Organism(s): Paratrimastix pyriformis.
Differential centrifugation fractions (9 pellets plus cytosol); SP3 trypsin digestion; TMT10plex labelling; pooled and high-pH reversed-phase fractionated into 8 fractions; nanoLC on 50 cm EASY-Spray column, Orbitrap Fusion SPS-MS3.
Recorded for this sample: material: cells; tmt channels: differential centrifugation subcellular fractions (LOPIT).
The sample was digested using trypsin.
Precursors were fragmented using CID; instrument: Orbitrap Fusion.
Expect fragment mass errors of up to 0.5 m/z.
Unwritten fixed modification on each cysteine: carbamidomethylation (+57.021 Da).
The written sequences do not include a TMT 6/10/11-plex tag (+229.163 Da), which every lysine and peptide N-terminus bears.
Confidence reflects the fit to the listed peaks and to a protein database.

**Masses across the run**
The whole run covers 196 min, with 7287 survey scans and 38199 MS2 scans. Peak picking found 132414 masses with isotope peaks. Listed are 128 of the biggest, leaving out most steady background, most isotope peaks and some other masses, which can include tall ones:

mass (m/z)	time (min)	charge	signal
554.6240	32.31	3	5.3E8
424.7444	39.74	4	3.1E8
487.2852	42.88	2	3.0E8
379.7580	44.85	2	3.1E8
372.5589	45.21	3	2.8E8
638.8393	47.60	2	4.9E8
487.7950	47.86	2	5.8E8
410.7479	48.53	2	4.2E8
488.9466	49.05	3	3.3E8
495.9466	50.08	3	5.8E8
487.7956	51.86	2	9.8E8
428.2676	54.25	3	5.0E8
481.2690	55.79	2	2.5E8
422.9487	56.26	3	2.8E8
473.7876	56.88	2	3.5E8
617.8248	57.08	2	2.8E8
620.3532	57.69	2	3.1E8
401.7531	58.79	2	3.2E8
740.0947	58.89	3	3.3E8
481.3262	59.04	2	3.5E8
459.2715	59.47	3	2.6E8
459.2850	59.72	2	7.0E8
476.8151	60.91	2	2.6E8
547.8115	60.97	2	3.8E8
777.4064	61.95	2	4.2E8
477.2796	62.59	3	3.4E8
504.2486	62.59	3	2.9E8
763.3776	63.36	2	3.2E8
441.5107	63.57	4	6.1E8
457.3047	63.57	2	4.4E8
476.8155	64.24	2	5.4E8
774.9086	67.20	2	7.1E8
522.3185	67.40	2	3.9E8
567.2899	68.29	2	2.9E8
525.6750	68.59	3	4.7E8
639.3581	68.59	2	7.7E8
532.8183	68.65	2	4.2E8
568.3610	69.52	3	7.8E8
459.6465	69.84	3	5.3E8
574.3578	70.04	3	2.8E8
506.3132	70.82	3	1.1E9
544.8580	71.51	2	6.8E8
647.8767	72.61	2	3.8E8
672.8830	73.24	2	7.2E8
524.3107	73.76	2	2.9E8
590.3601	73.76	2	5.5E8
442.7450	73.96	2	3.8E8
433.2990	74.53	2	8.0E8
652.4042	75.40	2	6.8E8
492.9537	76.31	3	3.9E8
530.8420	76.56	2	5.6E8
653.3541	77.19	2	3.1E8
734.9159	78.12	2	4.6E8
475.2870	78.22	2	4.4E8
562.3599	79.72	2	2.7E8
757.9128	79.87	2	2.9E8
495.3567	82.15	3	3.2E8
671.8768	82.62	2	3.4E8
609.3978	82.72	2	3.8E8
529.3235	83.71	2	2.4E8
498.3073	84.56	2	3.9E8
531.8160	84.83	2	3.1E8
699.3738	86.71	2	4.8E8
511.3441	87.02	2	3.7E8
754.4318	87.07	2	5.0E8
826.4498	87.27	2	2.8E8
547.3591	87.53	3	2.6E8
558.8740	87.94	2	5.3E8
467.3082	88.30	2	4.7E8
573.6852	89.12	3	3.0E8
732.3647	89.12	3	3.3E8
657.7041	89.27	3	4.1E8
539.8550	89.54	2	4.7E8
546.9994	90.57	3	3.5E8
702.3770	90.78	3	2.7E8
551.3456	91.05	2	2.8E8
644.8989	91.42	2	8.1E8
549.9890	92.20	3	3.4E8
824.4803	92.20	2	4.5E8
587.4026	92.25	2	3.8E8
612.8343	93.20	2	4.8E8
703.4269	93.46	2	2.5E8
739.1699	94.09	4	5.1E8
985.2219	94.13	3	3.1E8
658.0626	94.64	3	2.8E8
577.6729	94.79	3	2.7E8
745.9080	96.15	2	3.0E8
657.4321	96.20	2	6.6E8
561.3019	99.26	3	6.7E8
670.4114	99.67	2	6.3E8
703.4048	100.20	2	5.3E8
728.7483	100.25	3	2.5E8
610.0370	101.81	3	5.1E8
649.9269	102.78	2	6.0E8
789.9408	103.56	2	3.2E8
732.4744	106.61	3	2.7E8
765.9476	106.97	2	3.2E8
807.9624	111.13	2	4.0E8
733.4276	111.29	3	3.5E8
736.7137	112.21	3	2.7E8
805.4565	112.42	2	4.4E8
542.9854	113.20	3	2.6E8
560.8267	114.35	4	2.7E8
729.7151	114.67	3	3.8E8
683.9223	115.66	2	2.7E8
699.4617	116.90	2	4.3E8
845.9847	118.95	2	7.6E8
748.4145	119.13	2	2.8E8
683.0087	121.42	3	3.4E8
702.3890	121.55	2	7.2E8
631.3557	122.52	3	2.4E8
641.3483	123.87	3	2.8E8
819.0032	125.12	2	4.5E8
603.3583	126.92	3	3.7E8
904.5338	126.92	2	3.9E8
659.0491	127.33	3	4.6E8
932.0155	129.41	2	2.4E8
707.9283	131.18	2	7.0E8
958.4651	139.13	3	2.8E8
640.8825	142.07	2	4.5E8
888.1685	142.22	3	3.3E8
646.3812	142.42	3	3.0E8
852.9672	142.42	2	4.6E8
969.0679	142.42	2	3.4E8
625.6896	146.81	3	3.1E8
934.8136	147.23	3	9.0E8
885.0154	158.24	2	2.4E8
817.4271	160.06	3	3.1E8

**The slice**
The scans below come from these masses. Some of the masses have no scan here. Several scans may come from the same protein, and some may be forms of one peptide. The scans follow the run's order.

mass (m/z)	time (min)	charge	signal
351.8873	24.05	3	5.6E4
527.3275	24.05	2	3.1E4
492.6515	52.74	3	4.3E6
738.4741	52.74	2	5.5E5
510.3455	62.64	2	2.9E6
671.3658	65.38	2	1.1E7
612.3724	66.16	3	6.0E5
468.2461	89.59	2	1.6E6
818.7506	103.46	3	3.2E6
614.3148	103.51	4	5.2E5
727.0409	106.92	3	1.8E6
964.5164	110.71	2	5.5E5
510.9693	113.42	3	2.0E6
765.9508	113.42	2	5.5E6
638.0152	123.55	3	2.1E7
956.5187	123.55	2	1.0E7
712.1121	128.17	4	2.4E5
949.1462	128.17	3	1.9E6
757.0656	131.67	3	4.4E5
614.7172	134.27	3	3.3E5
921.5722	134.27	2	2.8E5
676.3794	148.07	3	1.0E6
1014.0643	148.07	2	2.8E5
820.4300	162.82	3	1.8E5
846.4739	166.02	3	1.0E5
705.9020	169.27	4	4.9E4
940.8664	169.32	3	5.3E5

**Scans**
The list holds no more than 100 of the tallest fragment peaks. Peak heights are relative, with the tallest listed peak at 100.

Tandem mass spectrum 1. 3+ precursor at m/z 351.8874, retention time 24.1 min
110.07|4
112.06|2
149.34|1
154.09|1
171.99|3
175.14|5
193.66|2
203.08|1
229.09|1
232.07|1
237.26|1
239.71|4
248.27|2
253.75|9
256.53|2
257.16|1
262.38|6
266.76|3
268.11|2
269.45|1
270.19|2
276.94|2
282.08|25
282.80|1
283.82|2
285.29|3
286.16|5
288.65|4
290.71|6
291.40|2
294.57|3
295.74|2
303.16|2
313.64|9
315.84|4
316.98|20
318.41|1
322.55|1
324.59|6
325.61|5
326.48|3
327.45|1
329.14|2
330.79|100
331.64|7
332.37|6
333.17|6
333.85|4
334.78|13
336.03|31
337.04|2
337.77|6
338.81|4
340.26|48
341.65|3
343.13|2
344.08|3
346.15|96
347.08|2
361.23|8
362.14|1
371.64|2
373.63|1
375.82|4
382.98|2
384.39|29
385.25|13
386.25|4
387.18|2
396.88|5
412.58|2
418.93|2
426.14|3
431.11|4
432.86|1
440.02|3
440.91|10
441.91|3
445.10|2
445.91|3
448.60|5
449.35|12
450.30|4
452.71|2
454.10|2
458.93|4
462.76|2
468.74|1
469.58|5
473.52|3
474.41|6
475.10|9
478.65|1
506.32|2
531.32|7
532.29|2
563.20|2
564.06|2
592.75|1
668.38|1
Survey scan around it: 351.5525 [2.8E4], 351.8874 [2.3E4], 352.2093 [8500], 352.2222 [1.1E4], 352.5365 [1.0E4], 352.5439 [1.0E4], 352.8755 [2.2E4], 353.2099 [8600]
Peak labels: 175.14 y1 | 361.23 y3 | 474.41 y4 | 531.32 y5 | 334.78 y6^2+ | 346.15 precursor-18^3+ | 110.07 immonium H | 362.14 y3 M+1 | 532.29 y5 M+1
Suggested sequence: RHGIVSR
Probability correct: 95%
Other possibilities: none close

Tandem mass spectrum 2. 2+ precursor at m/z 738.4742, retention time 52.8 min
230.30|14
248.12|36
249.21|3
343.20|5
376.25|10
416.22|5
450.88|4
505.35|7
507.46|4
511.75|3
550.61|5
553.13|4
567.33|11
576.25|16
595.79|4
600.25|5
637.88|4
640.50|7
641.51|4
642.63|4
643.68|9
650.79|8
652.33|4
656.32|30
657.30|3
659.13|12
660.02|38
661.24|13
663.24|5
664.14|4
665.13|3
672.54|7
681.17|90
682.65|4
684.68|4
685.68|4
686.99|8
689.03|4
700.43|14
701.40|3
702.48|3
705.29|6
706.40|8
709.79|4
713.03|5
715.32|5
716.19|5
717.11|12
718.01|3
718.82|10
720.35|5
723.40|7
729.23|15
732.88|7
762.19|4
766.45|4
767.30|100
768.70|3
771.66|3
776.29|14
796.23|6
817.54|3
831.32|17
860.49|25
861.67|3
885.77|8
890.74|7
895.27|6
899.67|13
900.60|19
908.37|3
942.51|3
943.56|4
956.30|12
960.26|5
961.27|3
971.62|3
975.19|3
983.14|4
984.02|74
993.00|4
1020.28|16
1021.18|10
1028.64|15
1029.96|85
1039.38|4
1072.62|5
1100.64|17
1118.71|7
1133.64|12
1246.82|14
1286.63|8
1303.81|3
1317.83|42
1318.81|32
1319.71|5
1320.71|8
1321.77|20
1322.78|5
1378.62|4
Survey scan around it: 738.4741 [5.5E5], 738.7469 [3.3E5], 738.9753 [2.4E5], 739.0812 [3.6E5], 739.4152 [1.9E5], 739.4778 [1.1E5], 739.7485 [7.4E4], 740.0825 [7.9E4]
Peak labels: 376.25 y1 | 505.35 y2 | 576.25 y3 | 705.29 y4 | 776.29 y5 | 1133.64 y6 | 567.33 y6^2+ | 343.20 b1 | 700.43 b2 | 900.60 b4 | 971.62 b5 | 1100.64 b6 | 672.54 a2 | 943.56 a5 | 1072.62 a6 | 729.23 precursor-18^2+ | 701.40 b2 M+1
Suggested sequence: IKAEAEK
Probability correct: 90%
Other possibilities: none close

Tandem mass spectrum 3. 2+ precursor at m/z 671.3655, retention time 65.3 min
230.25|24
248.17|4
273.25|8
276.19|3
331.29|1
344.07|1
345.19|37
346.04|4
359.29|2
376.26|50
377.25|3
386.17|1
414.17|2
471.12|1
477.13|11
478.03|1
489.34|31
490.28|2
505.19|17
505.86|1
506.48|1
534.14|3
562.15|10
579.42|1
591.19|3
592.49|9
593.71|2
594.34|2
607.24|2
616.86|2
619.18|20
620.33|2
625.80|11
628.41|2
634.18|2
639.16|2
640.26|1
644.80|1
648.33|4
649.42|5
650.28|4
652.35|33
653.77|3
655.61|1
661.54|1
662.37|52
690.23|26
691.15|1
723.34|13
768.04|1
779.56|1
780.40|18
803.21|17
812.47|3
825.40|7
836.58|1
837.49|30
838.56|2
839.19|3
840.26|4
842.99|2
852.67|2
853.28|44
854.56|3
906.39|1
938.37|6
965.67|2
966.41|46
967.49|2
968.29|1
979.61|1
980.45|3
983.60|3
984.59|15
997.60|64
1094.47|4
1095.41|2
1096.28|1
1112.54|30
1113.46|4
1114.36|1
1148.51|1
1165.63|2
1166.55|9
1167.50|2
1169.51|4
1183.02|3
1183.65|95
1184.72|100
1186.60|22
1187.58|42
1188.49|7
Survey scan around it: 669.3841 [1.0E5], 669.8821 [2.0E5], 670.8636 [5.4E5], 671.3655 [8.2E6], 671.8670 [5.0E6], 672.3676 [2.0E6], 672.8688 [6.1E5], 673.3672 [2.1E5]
Peak labels: 376.26 y1 | 489.34 y2 | 652.35 y3 | 723.34 y4 | 780.40 y5 | 837.49 y6 | 997.60 y7 | 345.19 b1 | 505.19 b2 | 562.15 b3 | 619.18 b4 | 690.23 b5 | 853.28 b6 | 966.41 b7 | 980.45 y7-17 | 477.13 a2 | 534.14 a3 | 591.19 a4 | 825.40 a6 | 938.37 a7 | 662.37 precursor-18^2+ | 377.25 y1 M+1 | 490.28 y2 M+1 | 620.33 b4 M+1 | 691.15 b5 M+1 | 838.56 y6 M+1 | 967.49 b7 M+1
Suggested sequence: DCGGAYLK
Probability correct: 99%
Other possibilities: none close

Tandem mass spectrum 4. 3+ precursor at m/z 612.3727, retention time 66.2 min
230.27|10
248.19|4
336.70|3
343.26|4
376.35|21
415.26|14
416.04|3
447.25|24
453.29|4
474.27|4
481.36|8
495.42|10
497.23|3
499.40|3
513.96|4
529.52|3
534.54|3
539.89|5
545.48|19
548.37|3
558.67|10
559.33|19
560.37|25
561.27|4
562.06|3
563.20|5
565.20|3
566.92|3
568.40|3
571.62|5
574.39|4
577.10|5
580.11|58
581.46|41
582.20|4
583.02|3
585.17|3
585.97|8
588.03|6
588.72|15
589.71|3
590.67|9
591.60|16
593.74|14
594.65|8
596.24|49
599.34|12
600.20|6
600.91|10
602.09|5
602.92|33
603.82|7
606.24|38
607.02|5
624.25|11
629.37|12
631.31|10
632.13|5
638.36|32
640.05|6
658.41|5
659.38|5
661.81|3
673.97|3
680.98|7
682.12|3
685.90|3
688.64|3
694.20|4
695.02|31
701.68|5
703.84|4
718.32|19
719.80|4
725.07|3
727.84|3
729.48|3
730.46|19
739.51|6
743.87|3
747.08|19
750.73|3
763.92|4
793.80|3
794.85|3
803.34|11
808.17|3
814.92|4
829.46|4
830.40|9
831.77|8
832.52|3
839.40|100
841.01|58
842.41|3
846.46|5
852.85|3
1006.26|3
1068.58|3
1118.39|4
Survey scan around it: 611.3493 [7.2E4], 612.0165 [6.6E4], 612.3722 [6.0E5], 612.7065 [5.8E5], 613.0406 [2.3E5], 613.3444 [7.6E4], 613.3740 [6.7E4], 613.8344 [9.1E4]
Peak labels: 376.35 y1 | 447.25 y2 | 560.37 y3 | 631.31 y4 | 718.32 y5 | 846.46 y6 | 568.40 y8^2+ | 747.08 y9^2+ | 343.26 b1 | 602.92 b6^2+ | 638.36 b7^2+ | 695.02 b8^2+ | 730.46 b9^2+ | 593.74 b6-18^2+ | 629.37 b7-18^2+ | 495.42 b4^2+ or y7-17^2+ | 559.33 b5^2+ or y8-18^2+ | 606.24 precursor-18^3+ | 561.27 y3 M+1 | 632.13 y4 M+1
Suggested sequence: LKECQSALAK
Probability correct: 99%
Other possibilities: none close

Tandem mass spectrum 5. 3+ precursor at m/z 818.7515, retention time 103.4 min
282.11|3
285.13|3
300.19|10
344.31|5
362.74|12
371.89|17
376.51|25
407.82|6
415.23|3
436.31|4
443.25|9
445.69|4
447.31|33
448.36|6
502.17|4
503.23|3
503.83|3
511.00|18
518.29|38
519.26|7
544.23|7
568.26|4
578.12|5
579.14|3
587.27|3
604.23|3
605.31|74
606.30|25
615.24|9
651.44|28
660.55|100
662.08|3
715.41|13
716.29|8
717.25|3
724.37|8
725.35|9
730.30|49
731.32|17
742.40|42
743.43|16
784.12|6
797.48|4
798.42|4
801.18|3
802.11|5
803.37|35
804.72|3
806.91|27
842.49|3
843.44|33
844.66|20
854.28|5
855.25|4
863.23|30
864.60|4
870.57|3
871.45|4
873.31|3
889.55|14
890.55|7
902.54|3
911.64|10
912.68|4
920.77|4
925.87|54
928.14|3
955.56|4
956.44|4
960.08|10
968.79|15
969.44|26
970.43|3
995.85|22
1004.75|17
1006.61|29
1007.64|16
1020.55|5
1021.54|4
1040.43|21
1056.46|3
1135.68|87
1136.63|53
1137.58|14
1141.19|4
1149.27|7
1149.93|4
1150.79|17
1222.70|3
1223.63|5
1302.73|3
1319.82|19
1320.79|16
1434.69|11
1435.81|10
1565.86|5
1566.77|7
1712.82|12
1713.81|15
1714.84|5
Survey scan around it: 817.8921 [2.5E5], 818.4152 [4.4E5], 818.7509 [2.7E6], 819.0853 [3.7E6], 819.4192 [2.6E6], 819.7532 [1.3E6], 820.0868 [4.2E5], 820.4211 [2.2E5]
Peak labels: 376.51 y1 | 447.31 y2 | 518.29 y3 | 605.31 y4 | 742.40 y5 | 371.89 y5^2+ | 889.55 y6 | 1020.55 y7 | 511.00 y7^2+ | 1222.70 y9 | 863.23 y13^2+ | 920.77 y14^2+ | 344.31 b1 | 443.25 b2 | 544.23 b3 | 615.24 b4 | 730.30 b5 | 843.44 b6 | 1434.69 b11 | 1565.86 b12 | 1712.82 b13 | 925.87 b14^2+ | 969.44 b15^2+ | 1004.75 b16^2+ | 1040.43 b17^2+ | 724.37 y5-18 | 871.45 y6-18 | 911.64 y14-18^2+ | 960.08 b15-18^2+ | 415.23 a2 | 651.44 b10-18^2+ or y10-18^2+ | 660.55 y10^2+ or b10^2+ | 725.35 y11^2+ or y5-17 | 1006.61 b7 or y16^2+ | 1135.68 y8 or b8 | 1319.82 y10 or b10 | 448.36 y2 M+1 | 519.26 y3 M+1 | 606.30 y4 M+1 | 731.32 b5 M+1 | 743.43 y5 M+1 | 890.55 y6 M+1 | 1021.54 y7 M+1 | 1435.81 b11 M+1 | 1566.77 b12 M+1 | 1713.81 b13 M+1
Suggested sequence: NVTADIYEPSDMFHSAAK
Probability correct: 99%
Other possibilities: none close

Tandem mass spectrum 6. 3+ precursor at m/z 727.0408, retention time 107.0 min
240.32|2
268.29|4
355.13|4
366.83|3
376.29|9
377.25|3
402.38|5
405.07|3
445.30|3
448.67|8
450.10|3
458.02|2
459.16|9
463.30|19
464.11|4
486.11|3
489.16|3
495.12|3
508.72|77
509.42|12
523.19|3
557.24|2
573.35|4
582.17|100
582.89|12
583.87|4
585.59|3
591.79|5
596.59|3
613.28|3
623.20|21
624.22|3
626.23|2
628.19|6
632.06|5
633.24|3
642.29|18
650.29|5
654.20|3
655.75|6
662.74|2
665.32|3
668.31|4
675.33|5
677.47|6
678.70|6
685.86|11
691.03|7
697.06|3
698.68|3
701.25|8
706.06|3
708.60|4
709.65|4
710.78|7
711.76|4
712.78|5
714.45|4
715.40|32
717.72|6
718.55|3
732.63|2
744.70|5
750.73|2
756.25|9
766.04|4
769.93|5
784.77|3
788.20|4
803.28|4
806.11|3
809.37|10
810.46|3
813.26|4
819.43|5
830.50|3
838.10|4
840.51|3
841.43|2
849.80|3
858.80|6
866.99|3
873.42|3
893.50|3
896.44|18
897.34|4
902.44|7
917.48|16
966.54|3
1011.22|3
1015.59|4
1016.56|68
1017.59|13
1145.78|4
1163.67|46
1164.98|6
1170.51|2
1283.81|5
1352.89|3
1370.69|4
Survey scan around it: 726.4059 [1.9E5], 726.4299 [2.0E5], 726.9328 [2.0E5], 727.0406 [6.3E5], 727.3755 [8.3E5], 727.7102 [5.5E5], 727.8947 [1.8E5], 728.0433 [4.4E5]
Peak labels: 376.29 y1 | 463.30 y2 | 809.37 y4 | 896.44 y5 | 1163.67 y8 | 582.17 y8^2+ | 675.33 b4 | 917.48 b7 | 459.16 b7^2+ | 1016.56 b8 | 508.72 b8^2+ | 1170.51 b10 | 1283.81 b11 | 642.29 b11^2+ | 1370.69 b12 | 685.86 b12^2+ | 445.30 y2-18 | 715.40 y11-18^2+ | 377.25 y1 M+1 | 464.11 y2 M+1 | 810.46 y4 M+1 | 897.34 y5 M+1 | 1017.59 b8 M+1
Suggested sequence: EVGCGANVPGLSWCSK
Probability correct: 99%
Other possibilities: none close

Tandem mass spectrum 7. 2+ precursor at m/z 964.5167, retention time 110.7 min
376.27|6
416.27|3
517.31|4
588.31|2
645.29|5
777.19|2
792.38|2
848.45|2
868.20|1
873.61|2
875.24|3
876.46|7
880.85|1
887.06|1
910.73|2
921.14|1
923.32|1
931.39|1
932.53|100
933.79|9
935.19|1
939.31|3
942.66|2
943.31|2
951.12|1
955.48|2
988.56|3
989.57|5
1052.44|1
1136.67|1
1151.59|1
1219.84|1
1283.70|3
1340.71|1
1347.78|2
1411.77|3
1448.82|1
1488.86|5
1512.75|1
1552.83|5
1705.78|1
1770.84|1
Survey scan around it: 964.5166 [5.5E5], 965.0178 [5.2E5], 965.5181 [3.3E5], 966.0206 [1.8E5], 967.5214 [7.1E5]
Peak labels: 376.27 y1 | 588.31 y3 | 645.29 y4 | 1411.77 y10 | 416.27 b2 | 517.31 b3 | 876.46 b6 | 989.57 b7 | 1136.67 b8 | 1283.70 b9 | 1340.71 b10 | 1552.83 b12 | 848.45 a6 | 955.48 precursor-18^2+
Suggested sequence: GETPYVIM(+15.99)FGPDK
Probability correct: 99%
Other possibilities: none close

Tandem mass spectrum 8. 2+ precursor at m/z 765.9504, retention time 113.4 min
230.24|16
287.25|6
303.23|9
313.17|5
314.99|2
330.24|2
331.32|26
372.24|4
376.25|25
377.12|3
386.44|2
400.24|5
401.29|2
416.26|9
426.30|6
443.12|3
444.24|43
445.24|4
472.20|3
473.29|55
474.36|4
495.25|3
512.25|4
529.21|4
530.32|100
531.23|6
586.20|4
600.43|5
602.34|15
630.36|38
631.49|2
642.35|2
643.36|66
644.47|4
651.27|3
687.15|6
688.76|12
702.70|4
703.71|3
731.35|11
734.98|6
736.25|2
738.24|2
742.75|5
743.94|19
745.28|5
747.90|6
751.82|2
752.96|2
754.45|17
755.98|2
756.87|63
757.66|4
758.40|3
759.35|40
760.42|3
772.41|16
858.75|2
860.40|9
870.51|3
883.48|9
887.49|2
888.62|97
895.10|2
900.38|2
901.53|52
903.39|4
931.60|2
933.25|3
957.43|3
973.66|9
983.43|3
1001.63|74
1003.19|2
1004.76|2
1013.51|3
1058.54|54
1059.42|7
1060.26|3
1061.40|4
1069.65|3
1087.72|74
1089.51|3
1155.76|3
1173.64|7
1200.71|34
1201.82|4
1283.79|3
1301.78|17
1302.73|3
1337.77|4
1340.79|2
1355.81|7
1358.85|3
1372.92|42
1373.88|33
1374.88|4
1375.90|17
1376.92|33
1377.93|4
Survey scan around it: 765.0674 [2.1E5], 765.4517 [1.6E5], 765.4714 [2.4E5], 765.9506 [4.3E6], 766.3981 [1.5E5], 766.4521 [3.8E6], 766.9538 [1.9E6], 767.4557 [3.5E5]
Peak labels: 376.25 y1 | 473.29 y2 | 530.32 y3 | 643.36 y4 | 772.41 y5 | 901.53 y6 | 1087.72 y7 | 1200.71 y8 | 331.32 b1 | 444.24 b2 | 630.36 b3 | 759.35 b4 | 1001.63 b6 | 1058.54 b7 | 754.45 y5-18 | 883.48 y6-18 | 1069.65 y7-18 | 426.30 b2-18 | 870.51 b5-18 | 983.43 b6-18 | 303.23 a1 | 416.26 a2 | 602.34 a3 | 731.35 a4 | 860.40 a5 | 756.87 precursor-18^2+ | 377.12 y1 M+1 | 445.24 b2 M+1 | 474.36 y2 M+1 | 531.23 y3 M+1 | 631.49 b3 M+1 | 644.47 y4 M+1 | 760.42 b4 M+1 | 1059.42 b7 M+1 | 1201.82 y8 M+1
Suggested sequence: TLWEELGPK
Probability correct: 99%
Other possibilities: none close

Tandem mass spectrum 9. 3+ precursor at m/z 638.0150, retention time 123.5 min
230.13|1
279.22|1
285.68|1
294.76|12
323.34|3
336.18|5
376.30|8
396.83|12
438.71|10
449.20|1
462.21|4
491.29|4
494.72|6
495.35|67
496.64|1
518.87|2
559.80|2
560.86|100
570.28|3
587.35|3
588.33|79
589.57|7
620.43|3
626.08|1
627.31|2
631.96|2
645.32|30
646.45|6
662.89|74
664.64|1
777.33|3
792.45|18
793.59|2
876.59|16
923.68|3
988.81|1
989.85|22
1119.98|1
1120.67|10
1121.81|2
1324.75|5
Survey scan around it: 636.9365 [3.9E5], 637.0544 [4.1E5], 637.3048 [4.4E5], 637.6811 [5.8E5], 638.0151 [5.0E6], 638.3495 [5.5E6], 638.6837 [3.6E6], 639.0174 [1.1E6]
Against scan 7, the neutral mass is about 16.00 Da lighter. The peaks in common include that scan's b6, b7, y1, y3 and y4. Shifted by that mass: that scan's b8 to 1120.67, b10 to 1324.75.
Peak labels: 376.30 y1 | 491.29 y2 | 588.33 y3 | 294.76 y3^2+ | 645.32 y4 | 323.34 y4^2+ | 792.45 y5 | 396.83 y5^2+ | 923.68 y6 | 462.21 y6^2+ | 518.87 y7^2+ | 777.33 b5 | 876.59 b6 | 438.71 b6^2+ | 989.85 b7 | 495.35 b7^2+ | 1120.67 b8 | 560.86 b8^2+ | 1324.75 b10 | 662.89 b10^2+ | 570.28 y3-18 | 627.31 y4-18 | 646.45 y4 M+1 | 793.59 y5 M+1 | 1121.81 b8 M+1
Suggested sequence: GETPYVIMFGPDK
Probability correct: 99%
Other possibilities: none close

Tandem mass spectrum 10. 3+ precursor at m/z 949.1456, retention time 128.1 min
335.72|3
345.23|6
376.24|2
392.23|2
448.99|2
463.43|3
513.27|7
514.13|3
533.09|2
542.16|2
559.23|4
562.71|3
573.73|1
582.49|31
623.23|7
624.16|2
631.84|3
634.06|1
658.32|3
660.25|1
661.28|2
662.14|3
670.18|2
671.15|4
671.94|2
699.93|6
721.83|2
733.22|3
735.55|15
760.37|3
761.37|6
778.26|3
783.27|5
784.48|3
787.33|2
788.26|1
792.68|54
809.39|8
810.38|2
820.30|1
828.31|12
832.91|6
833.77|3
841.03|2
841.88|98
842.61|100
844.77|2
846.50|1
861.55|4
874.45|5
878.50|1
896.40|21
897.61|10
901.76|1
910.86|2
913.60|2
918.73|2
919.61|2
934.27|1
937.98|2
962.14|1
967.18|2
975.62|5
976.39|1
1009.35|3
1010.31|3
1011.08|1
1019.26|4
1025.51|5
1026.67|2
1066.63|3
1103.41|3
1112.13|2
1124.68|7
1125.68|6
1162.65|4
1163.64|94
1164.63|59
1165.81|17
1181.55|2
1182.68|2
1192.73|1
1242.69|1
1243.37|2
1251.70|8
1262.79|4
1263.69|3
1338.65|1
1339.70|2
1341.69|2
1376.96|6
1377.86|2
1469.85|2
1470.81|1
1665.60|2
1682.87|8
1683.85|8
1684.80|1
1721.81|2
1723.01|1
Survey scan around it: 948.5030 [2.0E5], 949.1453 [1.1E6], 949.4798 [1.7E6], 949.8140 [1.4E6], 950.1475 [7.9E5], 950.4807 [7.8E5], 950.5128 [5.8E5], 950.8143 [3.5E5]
Relative to scan 6, this peptide measures about 666.31 Da heavier. Recurring here: scan 6's y2, y4, y8 and y8^2+. Moved by the same mass, divided by the ion's charge: that scan's b7^2+ to 792.68 (b13^2+ here), b8 to 1682.87 (b14 here), b8^2+ to 841.88 (b14^2+ here), b12^2+ to 1019.26 (b18^2+ here).
Peak labels: 463.43 y2 | 623.23 y3 | 809.39 y4 | 1066.63 y7 | 1163.64 y8 | 582.49 y8^2+ | 1262.79 y9 | 631.84 y9^2+ | 861.55 y14^2+ | 345.23 b1 | 335.72 b4^2+ | 392.23 b5^2+ | 1025.51 b7 | 513.27 b7^2+ | 1124.68 b8 | 699.93 b11^2+ | 735.55 b12^2+ | 792.68 b13^2+ | 1682.87 b14 | 841.88 b14^2+ | 1019.26 b18^2+ | 896.40 y5 or b6 | 624.16 y3 M+1 | 810.38 y4 M+1 | 1026.67 b7 M+1 | 1125.68 b8 M+1 | 1164.63 y8 M+1 | 1263.69 y9 M+1 | 1683.85 b14 M+1
Suggested sequence: N(+0.98)GMHIIEVGCGANVPGLSWCSK
Probability correct: 95%
Other possibilities: none close

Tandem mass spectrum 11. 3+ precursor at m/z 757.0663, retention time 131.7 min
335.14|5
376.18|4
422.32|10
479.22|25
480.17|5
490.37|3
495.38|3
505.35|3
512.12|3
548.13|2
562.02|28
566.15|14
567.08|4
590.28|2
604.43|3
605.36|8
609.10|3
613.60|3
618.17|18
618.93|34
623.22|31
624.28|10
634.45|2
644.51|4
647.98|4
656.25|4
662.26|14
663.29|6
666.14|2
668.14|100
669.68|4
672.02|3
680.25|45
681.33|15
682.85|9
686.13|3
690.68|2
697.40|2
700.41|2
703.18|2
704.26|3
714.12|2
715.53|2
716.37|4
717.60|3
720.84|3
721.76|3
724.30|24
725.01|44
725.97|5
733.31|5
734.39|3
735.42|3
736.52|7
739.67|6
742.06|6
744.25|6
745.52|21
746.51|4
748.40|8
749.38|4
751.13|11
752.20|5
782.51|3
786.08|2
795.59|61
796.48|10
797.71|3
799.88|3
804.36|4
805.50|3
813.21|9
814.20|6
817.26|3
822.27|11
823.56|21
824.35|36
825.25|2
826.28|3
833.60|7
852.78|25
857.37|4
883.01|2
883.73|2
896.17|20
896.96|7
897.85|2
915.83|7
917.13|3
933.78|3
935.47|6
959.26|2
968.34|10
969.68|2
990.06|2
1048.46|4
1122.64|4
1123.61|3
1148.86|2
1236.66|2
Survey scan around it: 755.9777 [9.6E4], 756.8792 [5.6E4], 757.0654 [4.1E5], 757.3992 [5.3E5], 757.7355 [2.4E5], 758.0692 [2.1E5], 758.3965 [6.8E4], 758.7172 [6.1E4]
Peak labels: 335.14 y2 | 422.32 y3 | 479.22 y4 | 566.15 y5 | 623.22 y6 | 680.25 y7 | 822.27 y9 | 935.47 y10 | 813.21 b6 | 1122.64 b9 | 562.02 b9^2+ | 618.17 b10^2+ | 668.14 b11^2+ | 795.59 b14^2+ | 824.35 b15^2+ | 852.78 b16^2+ | 896.17 b17^2+ | 968.34 b19^2+ | 662.26 y7-18 | 724.30 b5-18 or b12^2+ | 480.17 y4 M+1 | 567.08 y5 M+1 | 624.28 y6 M+1 | 681.33 y7 M+1 | 814.20 b6 M+1 | 1123.61 b9 M+1
Suggested sequence: DNPEGAPLVLVLAAGGSGSCR
Probability correct: 99%
Other possibilities: none close

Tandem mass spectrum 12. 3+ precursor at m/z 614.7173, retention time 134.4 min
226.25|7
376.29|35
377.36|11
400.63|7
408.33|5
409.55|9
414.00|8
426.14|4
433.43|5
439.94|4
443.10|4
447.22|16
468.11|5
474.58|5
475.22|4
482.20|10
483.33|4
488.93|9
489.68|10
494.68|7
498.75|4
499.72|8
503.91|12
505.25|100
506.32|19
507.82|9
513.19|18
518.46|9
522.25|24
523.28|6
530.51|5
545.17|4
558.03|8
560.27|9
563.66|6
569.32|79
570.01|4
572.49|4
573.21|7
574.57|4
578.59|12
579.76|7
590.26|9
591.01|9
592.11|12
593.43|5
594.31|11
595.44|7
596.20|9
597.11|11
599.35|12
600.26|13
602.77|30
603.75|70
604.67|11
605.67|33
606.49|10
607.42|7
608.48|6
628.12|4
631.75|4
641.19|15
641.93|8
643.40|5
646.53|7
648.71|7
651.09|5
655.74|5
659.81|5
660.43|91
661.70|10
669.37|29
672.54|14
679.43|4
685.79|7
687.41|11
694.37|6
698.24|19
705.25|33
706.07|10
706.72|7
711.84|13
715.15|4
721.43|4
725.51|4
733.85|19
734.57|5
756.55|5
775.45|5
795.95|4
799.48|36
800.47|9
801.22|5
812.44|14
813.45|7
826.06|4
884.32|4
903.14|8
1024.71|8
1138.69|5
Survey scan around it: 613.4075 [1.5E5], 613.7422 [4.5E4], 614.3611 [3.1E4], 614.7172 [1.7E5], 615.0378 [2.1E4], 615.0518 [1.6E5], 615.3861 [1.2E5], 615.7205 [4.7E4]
Peak labels: 376.29 y1 | 505.25 y2 | 705.25 y4 | 522.25 y7^2+ | 698.24 b4 | 799.48 b5 | 669.37 b10^2+ | 733.85 b11^2+ | 600.26 y3-18 | 687.41 y4-18 | 503.91 b7-18^2+ | 560.27 b8-18^2+ | 603.75 b9-18^2+ | 660.43 b10-18^2+ | 513.19 b7^2+ or y7-18^2+ | 569.32 b3 or b8^2+ | 377.36 y1 M+1 | 506.32 y2 M+1 | 706.07 y4 M+1 | 800.47 b5 M+1
Suggested sequence: LLLETPQLSLEK
Probability correct: 99%
Other possibilities: none close

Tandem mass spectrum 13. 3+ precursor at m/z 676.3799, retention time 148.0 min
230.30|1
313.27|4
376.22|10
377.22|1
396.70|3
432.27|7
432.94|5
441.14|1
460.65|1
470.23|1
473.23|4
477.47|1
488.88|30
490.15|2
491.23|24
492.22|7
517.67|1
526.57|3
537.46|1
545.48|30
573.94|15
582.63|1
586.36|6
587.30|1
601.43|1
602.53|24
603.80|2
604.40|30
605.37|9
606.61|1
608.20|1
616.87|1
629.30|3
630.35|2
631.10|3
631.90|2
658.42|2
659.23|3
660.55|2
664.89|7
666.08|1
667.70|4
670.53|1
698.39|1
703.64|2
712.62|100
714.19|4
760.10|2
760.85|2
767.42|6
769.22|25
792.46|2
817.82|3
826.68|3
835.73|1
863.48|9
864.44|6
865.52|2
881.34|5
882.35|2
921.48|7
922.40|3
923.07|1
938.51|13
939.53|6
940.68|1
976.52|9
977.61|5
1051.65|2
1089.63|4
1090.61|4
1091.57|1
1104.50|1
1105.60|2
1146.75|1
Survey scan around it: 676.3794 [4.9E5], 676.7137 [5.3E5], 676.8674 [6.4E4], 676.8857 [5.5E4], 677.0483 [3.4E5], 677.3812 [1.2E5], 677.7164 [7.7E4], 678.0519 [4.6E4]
Peak labels: 376.22 y1 | 491.23 y2 | 604.40 y3 | 767.42 y4 | 881.34 y5 | 938.51 y6 | 629.30 b4 | 792.46 b5 | 863.48 b6 | 976.52 b7 | 488.88 b7^2+ | 1089.63 b8 | 545.48 b8^2+ | 712.62 b11^2+ | 769.22 b12^2+ | 473.23 y2-18 | 586.36 y3-18 | 921.48 y6-17 | 573.94 b9^2+ or y8-18^2+ | 377.22 y1 M+1 | 492.22 y2 M+1 | 587.30 y3-18 M+1 | 605.37 y3 M+1 | 882.35 y5 M+1 | 922.40 y6-17 M+1 | 939.53 y6 M+1 | 977.61 b7 M+1 | 1090.61 b8 M+1
Suggested sequence: ADNVYALLGNYLDK
Probability correct: 99%
Other possibilities: none close

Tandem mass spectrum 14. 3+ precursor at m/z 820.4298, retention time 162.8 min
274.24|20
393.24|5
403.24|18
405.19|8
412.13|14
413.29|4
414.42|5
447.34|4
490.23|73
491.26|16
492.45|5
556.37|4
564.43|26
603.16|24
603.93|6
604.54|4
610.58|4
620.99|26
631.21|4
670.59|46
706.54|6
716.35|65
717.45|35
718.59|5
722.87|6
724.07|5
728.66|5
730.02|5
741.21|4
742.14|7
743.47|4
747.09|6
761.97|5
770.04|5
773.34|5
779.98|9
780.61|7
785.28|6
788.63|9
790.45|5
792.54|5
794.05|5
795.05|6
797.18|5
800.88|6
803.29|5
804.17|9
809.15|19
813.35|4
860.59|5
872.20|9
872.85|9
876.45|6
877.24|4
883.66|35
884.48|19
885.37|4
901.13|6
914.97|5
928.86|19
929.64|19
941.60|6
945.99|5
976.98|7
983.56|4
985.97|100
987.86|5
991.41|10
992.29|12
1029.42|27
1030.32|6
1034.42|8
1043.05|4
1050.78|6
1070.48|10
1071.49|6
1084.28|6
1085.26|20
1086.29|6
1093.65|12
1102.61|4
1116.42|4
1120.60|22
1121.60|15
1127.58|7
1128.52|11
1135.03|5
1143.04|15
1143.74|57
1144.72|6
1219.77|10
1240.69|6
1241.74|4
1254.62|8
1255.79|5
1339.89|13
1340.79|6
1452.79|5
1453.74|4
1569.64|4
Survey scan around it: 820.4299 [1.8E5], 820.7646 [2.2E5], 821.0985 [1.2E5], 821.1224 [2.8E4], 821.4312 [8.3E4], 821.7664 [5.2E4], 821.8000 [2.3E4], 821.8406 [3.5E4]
Peak labels: 274.24 y2 | 403.24 y3 | 876.45 y7 | 991.41 y8 | 1120.60 y9 | 1219.77 y10 | 813.35 b5 | 941.60 b7 | 1070.48 b8 | 1127.58 b9 | 564.43 b9^2+ | 1240.69 b10 | 620.99 b10^2+ | 1339.89 b11 | 670.59 b11^2+ | 792.54 b13^2+ | 1029.42 b17^2+ | 1093.65 b18^2+ | 1143.04 b19^2+ | 490.23 y4 or b2 | 603.16 y5 or b3 | 716.35 y6 or b4 | 872.20 y16^2+ or b14^2+ | 928.86 y17^2+ or b15^2+ | 985.97 y18^2+ or b16^2+ | 1071.49 b8 M+1 | 1121.60 y9 M+1 | 1241.74 b10 M+1 | 1340.79 b11 M+1
Suggested sequence: MELLPGAEGLVEDCLLSEVR
Probability correct: 99%
Other possibilities: none close

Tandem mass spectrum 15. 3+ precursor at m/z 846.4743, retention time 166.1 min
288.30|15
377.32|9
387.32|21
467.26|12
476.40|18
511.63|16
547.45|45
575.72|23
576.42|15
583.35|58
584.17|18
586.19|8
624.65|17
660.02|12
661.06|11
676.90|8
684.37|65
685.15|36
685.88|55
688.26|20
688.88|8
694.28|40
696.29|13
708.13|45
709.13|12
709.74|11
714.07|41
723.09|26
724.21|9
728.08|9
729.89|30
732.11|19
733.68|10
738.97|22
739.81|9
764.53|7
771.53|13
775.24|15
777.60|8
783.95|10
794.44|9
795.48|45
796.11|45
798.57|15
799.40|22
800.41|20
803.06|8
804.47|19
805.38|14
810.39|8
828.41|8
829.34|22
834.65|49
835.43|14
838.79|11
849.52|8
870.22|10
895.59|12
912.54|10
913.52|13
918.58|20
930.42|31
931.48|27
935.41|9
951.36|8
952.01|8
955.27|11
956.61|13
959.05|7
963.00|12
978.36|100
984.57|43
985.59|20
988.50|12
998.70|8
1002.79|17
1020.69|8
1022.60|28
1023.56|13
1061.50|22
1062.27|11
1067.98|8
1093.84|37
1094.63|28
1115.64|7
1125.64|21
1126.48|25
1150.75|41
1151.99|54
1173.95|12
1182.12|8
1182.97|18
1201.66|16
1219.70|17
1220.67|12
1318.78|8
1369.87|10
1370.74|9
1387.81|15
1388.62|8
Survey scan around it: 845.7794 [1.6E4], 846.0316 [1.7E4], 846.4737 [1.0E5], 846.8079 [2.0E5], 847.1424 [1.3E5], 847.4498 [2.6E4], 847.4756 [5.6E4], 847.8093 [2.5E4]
Peak labels: 288.30 y2 | 387.32 y3 | 583.35 y5 | 799.40 y7 | 930.42 y8 | 1061.50 y9 | 1387.81 y13 | 694.28 y13^2+ | 723.09 y14^2+ | 1022.60 b8 | 547.45 b9^2+ | 1150.75 b10 | 1318.78 b12 | 660.02 b12^2+ | 688.88 b13^2+ | 738.97 b14^2+ | 804.47 b15^2+ | 978.36 b18^2+ | 1125.64 b21^2+ | 1182.12 b22^2+ | 729.89 b14-18^2+ | 795.48 b15-18^2+ | 684.37 y6 or b4 | 918.58 b17-18^2+ or y19-18^2+ | 584.17 y5 M+1 | 1023.56 b8 M+1 | 1388.62 y13 M+1
Suggested sequence: LDILPLGAAGPAGTMMDTPVVLR
Probability correct: 99%
Other possibilities: none close

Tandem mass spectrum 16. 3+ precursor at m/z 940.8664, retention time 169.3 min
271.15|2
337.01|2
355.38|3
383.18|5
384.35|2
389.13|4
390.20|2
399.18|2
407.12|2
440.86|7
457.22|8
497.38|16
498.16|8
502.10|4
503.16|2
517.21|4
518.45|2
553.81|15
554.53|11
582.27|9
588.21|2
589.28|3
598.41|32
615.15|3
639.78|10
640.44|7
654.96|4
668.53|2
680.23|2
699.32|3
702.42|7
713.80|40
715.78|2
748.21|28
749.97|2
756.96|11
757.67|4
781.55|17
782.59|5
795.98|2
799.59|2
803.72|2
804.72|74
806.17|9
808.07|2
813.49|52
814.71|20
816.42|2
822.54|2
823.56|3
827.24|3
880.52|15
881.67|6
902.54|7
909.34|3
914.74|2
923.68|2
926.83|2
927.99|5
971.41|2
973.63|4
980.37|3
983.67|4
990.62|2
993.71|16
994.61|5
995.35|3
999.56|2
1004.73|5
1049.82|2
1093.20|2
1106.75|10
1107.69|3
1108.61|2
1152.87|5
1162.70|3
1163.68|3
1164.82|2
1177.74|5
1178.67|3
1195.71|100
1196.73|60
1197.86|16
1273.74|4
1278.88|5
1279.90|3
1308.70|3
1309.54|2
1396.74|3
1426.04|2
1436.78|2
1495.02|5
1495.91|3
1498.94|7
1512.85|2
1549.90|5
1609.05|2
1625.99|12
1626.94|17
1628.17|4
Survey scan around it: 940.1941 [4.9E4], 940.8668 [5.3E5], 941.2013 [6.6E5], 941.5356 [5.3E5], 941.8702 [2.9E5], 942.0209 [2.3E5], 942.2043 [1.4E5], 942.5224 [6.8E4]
Peak labels: 813.49 y7 | 983.67 y9 | 1195.71 y11 | 598.41 y11^2+ | 1308.70 y12 | 654.96 y12^2+ | 554.53 b3 | 668.53 b5 | 781.55 b6 | 880.52 b7 | 993.71 b8 | 497.38 b8^2+ | 1106.75 b9 | 553.81 b9^2+ | 1163.68 b10 | 1278.88 b11 | 713.80 b12^2+ | 1512.85 b13 | 756.96 b13^2+ | 1625.99 b14 | 1004.73 b18^2+ | 1152.87 b21^2+ | 1177.74 y11-18 | 748.21 b13-18^2+ | 804.72 b14-18^2+ | 782.59 b6 M+1 | 881.67 b7 M+1 | 994.61 b8 M+1 | 1107.69 b9 M+1 | 1164.82 b10 M+1 | 1196.73 y11 M+1 | 1279.90 b11 M+1 | 1309.54 y12 M+1
Suggested sequence: LNPGGIVILGDFSIPDGLPQAQLTR
Probability correct: 99%
Other possibilities: none close

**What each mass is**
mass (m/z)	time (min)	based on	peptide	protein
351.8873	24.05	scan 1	RHGIVSR	Calnexin (A0ABQ8UVM9)
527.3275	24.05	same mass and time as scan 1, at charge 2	RHGIVSR	Calnexin (A0ABQ8UVM9)
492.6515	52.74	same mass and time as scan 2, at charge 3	IKAEAEK	Calnexin (A0ABQ8UVM9)
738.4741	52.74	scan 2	IKAEAEK	Calnexin (A0ABQ8UVM9)
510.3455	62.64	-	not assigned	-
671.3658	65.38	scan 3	DCGGAYLK	Calnexin (A0ABQ8UVM9)
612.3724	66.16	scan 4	LKECQSALAK	Calnexin (A0ABQ8UVM9)
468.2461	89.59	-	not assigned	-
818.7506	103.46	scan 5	NVTADIYEPSDMFHSAAK	Uncharacterized protein (A0ABQ8UQP4)
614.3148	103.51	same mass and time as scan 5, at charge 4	NVTADIYEPSDMFHSAAK	Uncharacterized protein (A0ABQ8UQP4)
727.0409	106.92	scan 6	EVGCGANVPGLSWCSK	Uncharacterized protein (A0ABQ8UQP4)
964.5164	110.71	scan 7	GETPYVIM(+15.99)FGPDK	Calnexin (A0ABQ8UVM9)
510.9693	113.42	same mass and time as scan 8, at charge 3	TLWEELGPK	Calnexin (A0ABQ8UVM9)
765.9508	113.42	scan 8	TLWEELGPK	Calnexin (A0ABQ8UVM9)
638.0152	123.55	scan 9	GETPYVIMFGPDK	Calnexin (A0ABQ8UVM9)
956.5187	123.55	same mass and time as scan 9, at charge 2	GETPYVIMFGPDK	Calnexin (A0ABQ8UVM9)
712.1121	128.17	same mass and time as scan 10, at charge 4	N(+0.98)GMHIIEVGCGANVPGLSWCSK	Uncharacterized protein (A0ABQ8UQP4)
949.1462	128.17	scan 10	N(+0.98)GMHIIEVGCGANVPGLSWCSK	Uncharacterized protein (A0ABQ8UQP4)
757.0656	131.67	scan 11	DNPEGAPLVLVLAAGGSGSCR	Tetratricopeptide repeat protein 29 (A0ABQ8UUD7)
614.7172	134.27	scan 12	LLLETPQLSLEK	Calnexin (A0ABQ8UVM9)
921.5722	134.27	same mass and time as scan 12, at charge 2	LLLETPQLSLEK	Calnexin (A0ABQ8UVM9)
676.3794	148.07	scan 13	ADNVYALLGNYLDK	Uncharacterized protein (A0ABQ8UQP4)
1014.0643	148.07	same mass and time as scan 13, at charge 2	ADNVYALLGNYLDK	Uncharacterized protein (A0ABQ8UQP4)
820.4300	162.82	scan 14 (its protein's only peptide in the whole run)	MELLPGAEGLVEDCLLSEVR	Uncharacterized protein (A0ABQ8UPQ2) (rests on one peptide)
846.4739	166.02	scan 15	LDILPLGAAGPAGTMMDTPVVLR	Tetratricopeptide repeat protein 29 (A0ABQ8UUD7)
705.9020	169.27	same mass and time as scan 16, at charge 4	LNPGGIVILGDFSIPDGLPQAQLTR	Uncharacterized protein (A0ABQ8UQP4)
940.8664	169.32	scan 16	LNPGGIVILGDFSIPDGLPQAQLTR	Uncharacterized protein (A0ABQ8UQP4)

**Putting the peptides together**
- Scans 1, 2, 3, 4, 7, 8, 9 and 12: 7 peptides of Calnexin (PAPYR_413, A0ABQ8UVM9). These scans cover residues 34-43, 283-291, 517-523, 548-567, 570-582 and 850-856 of its 1013 residues.
- Scans 5, 6, 10, 13 and 16: 5 peptides of Uncharacterized protein (PAPYR_5081, A0ABQ8UQP4). These scans cover residues 23-36, 40-61, 64-81 and 147-171 of its 235 residues.
- Scans 11 and 15: 2 peptides of Tetratricopeptide repeat protein 29 (PAPYR_2413, A0ABQ8UUD7). These scans cover residues 672-694 and 1081-1101 of its 1442 residues.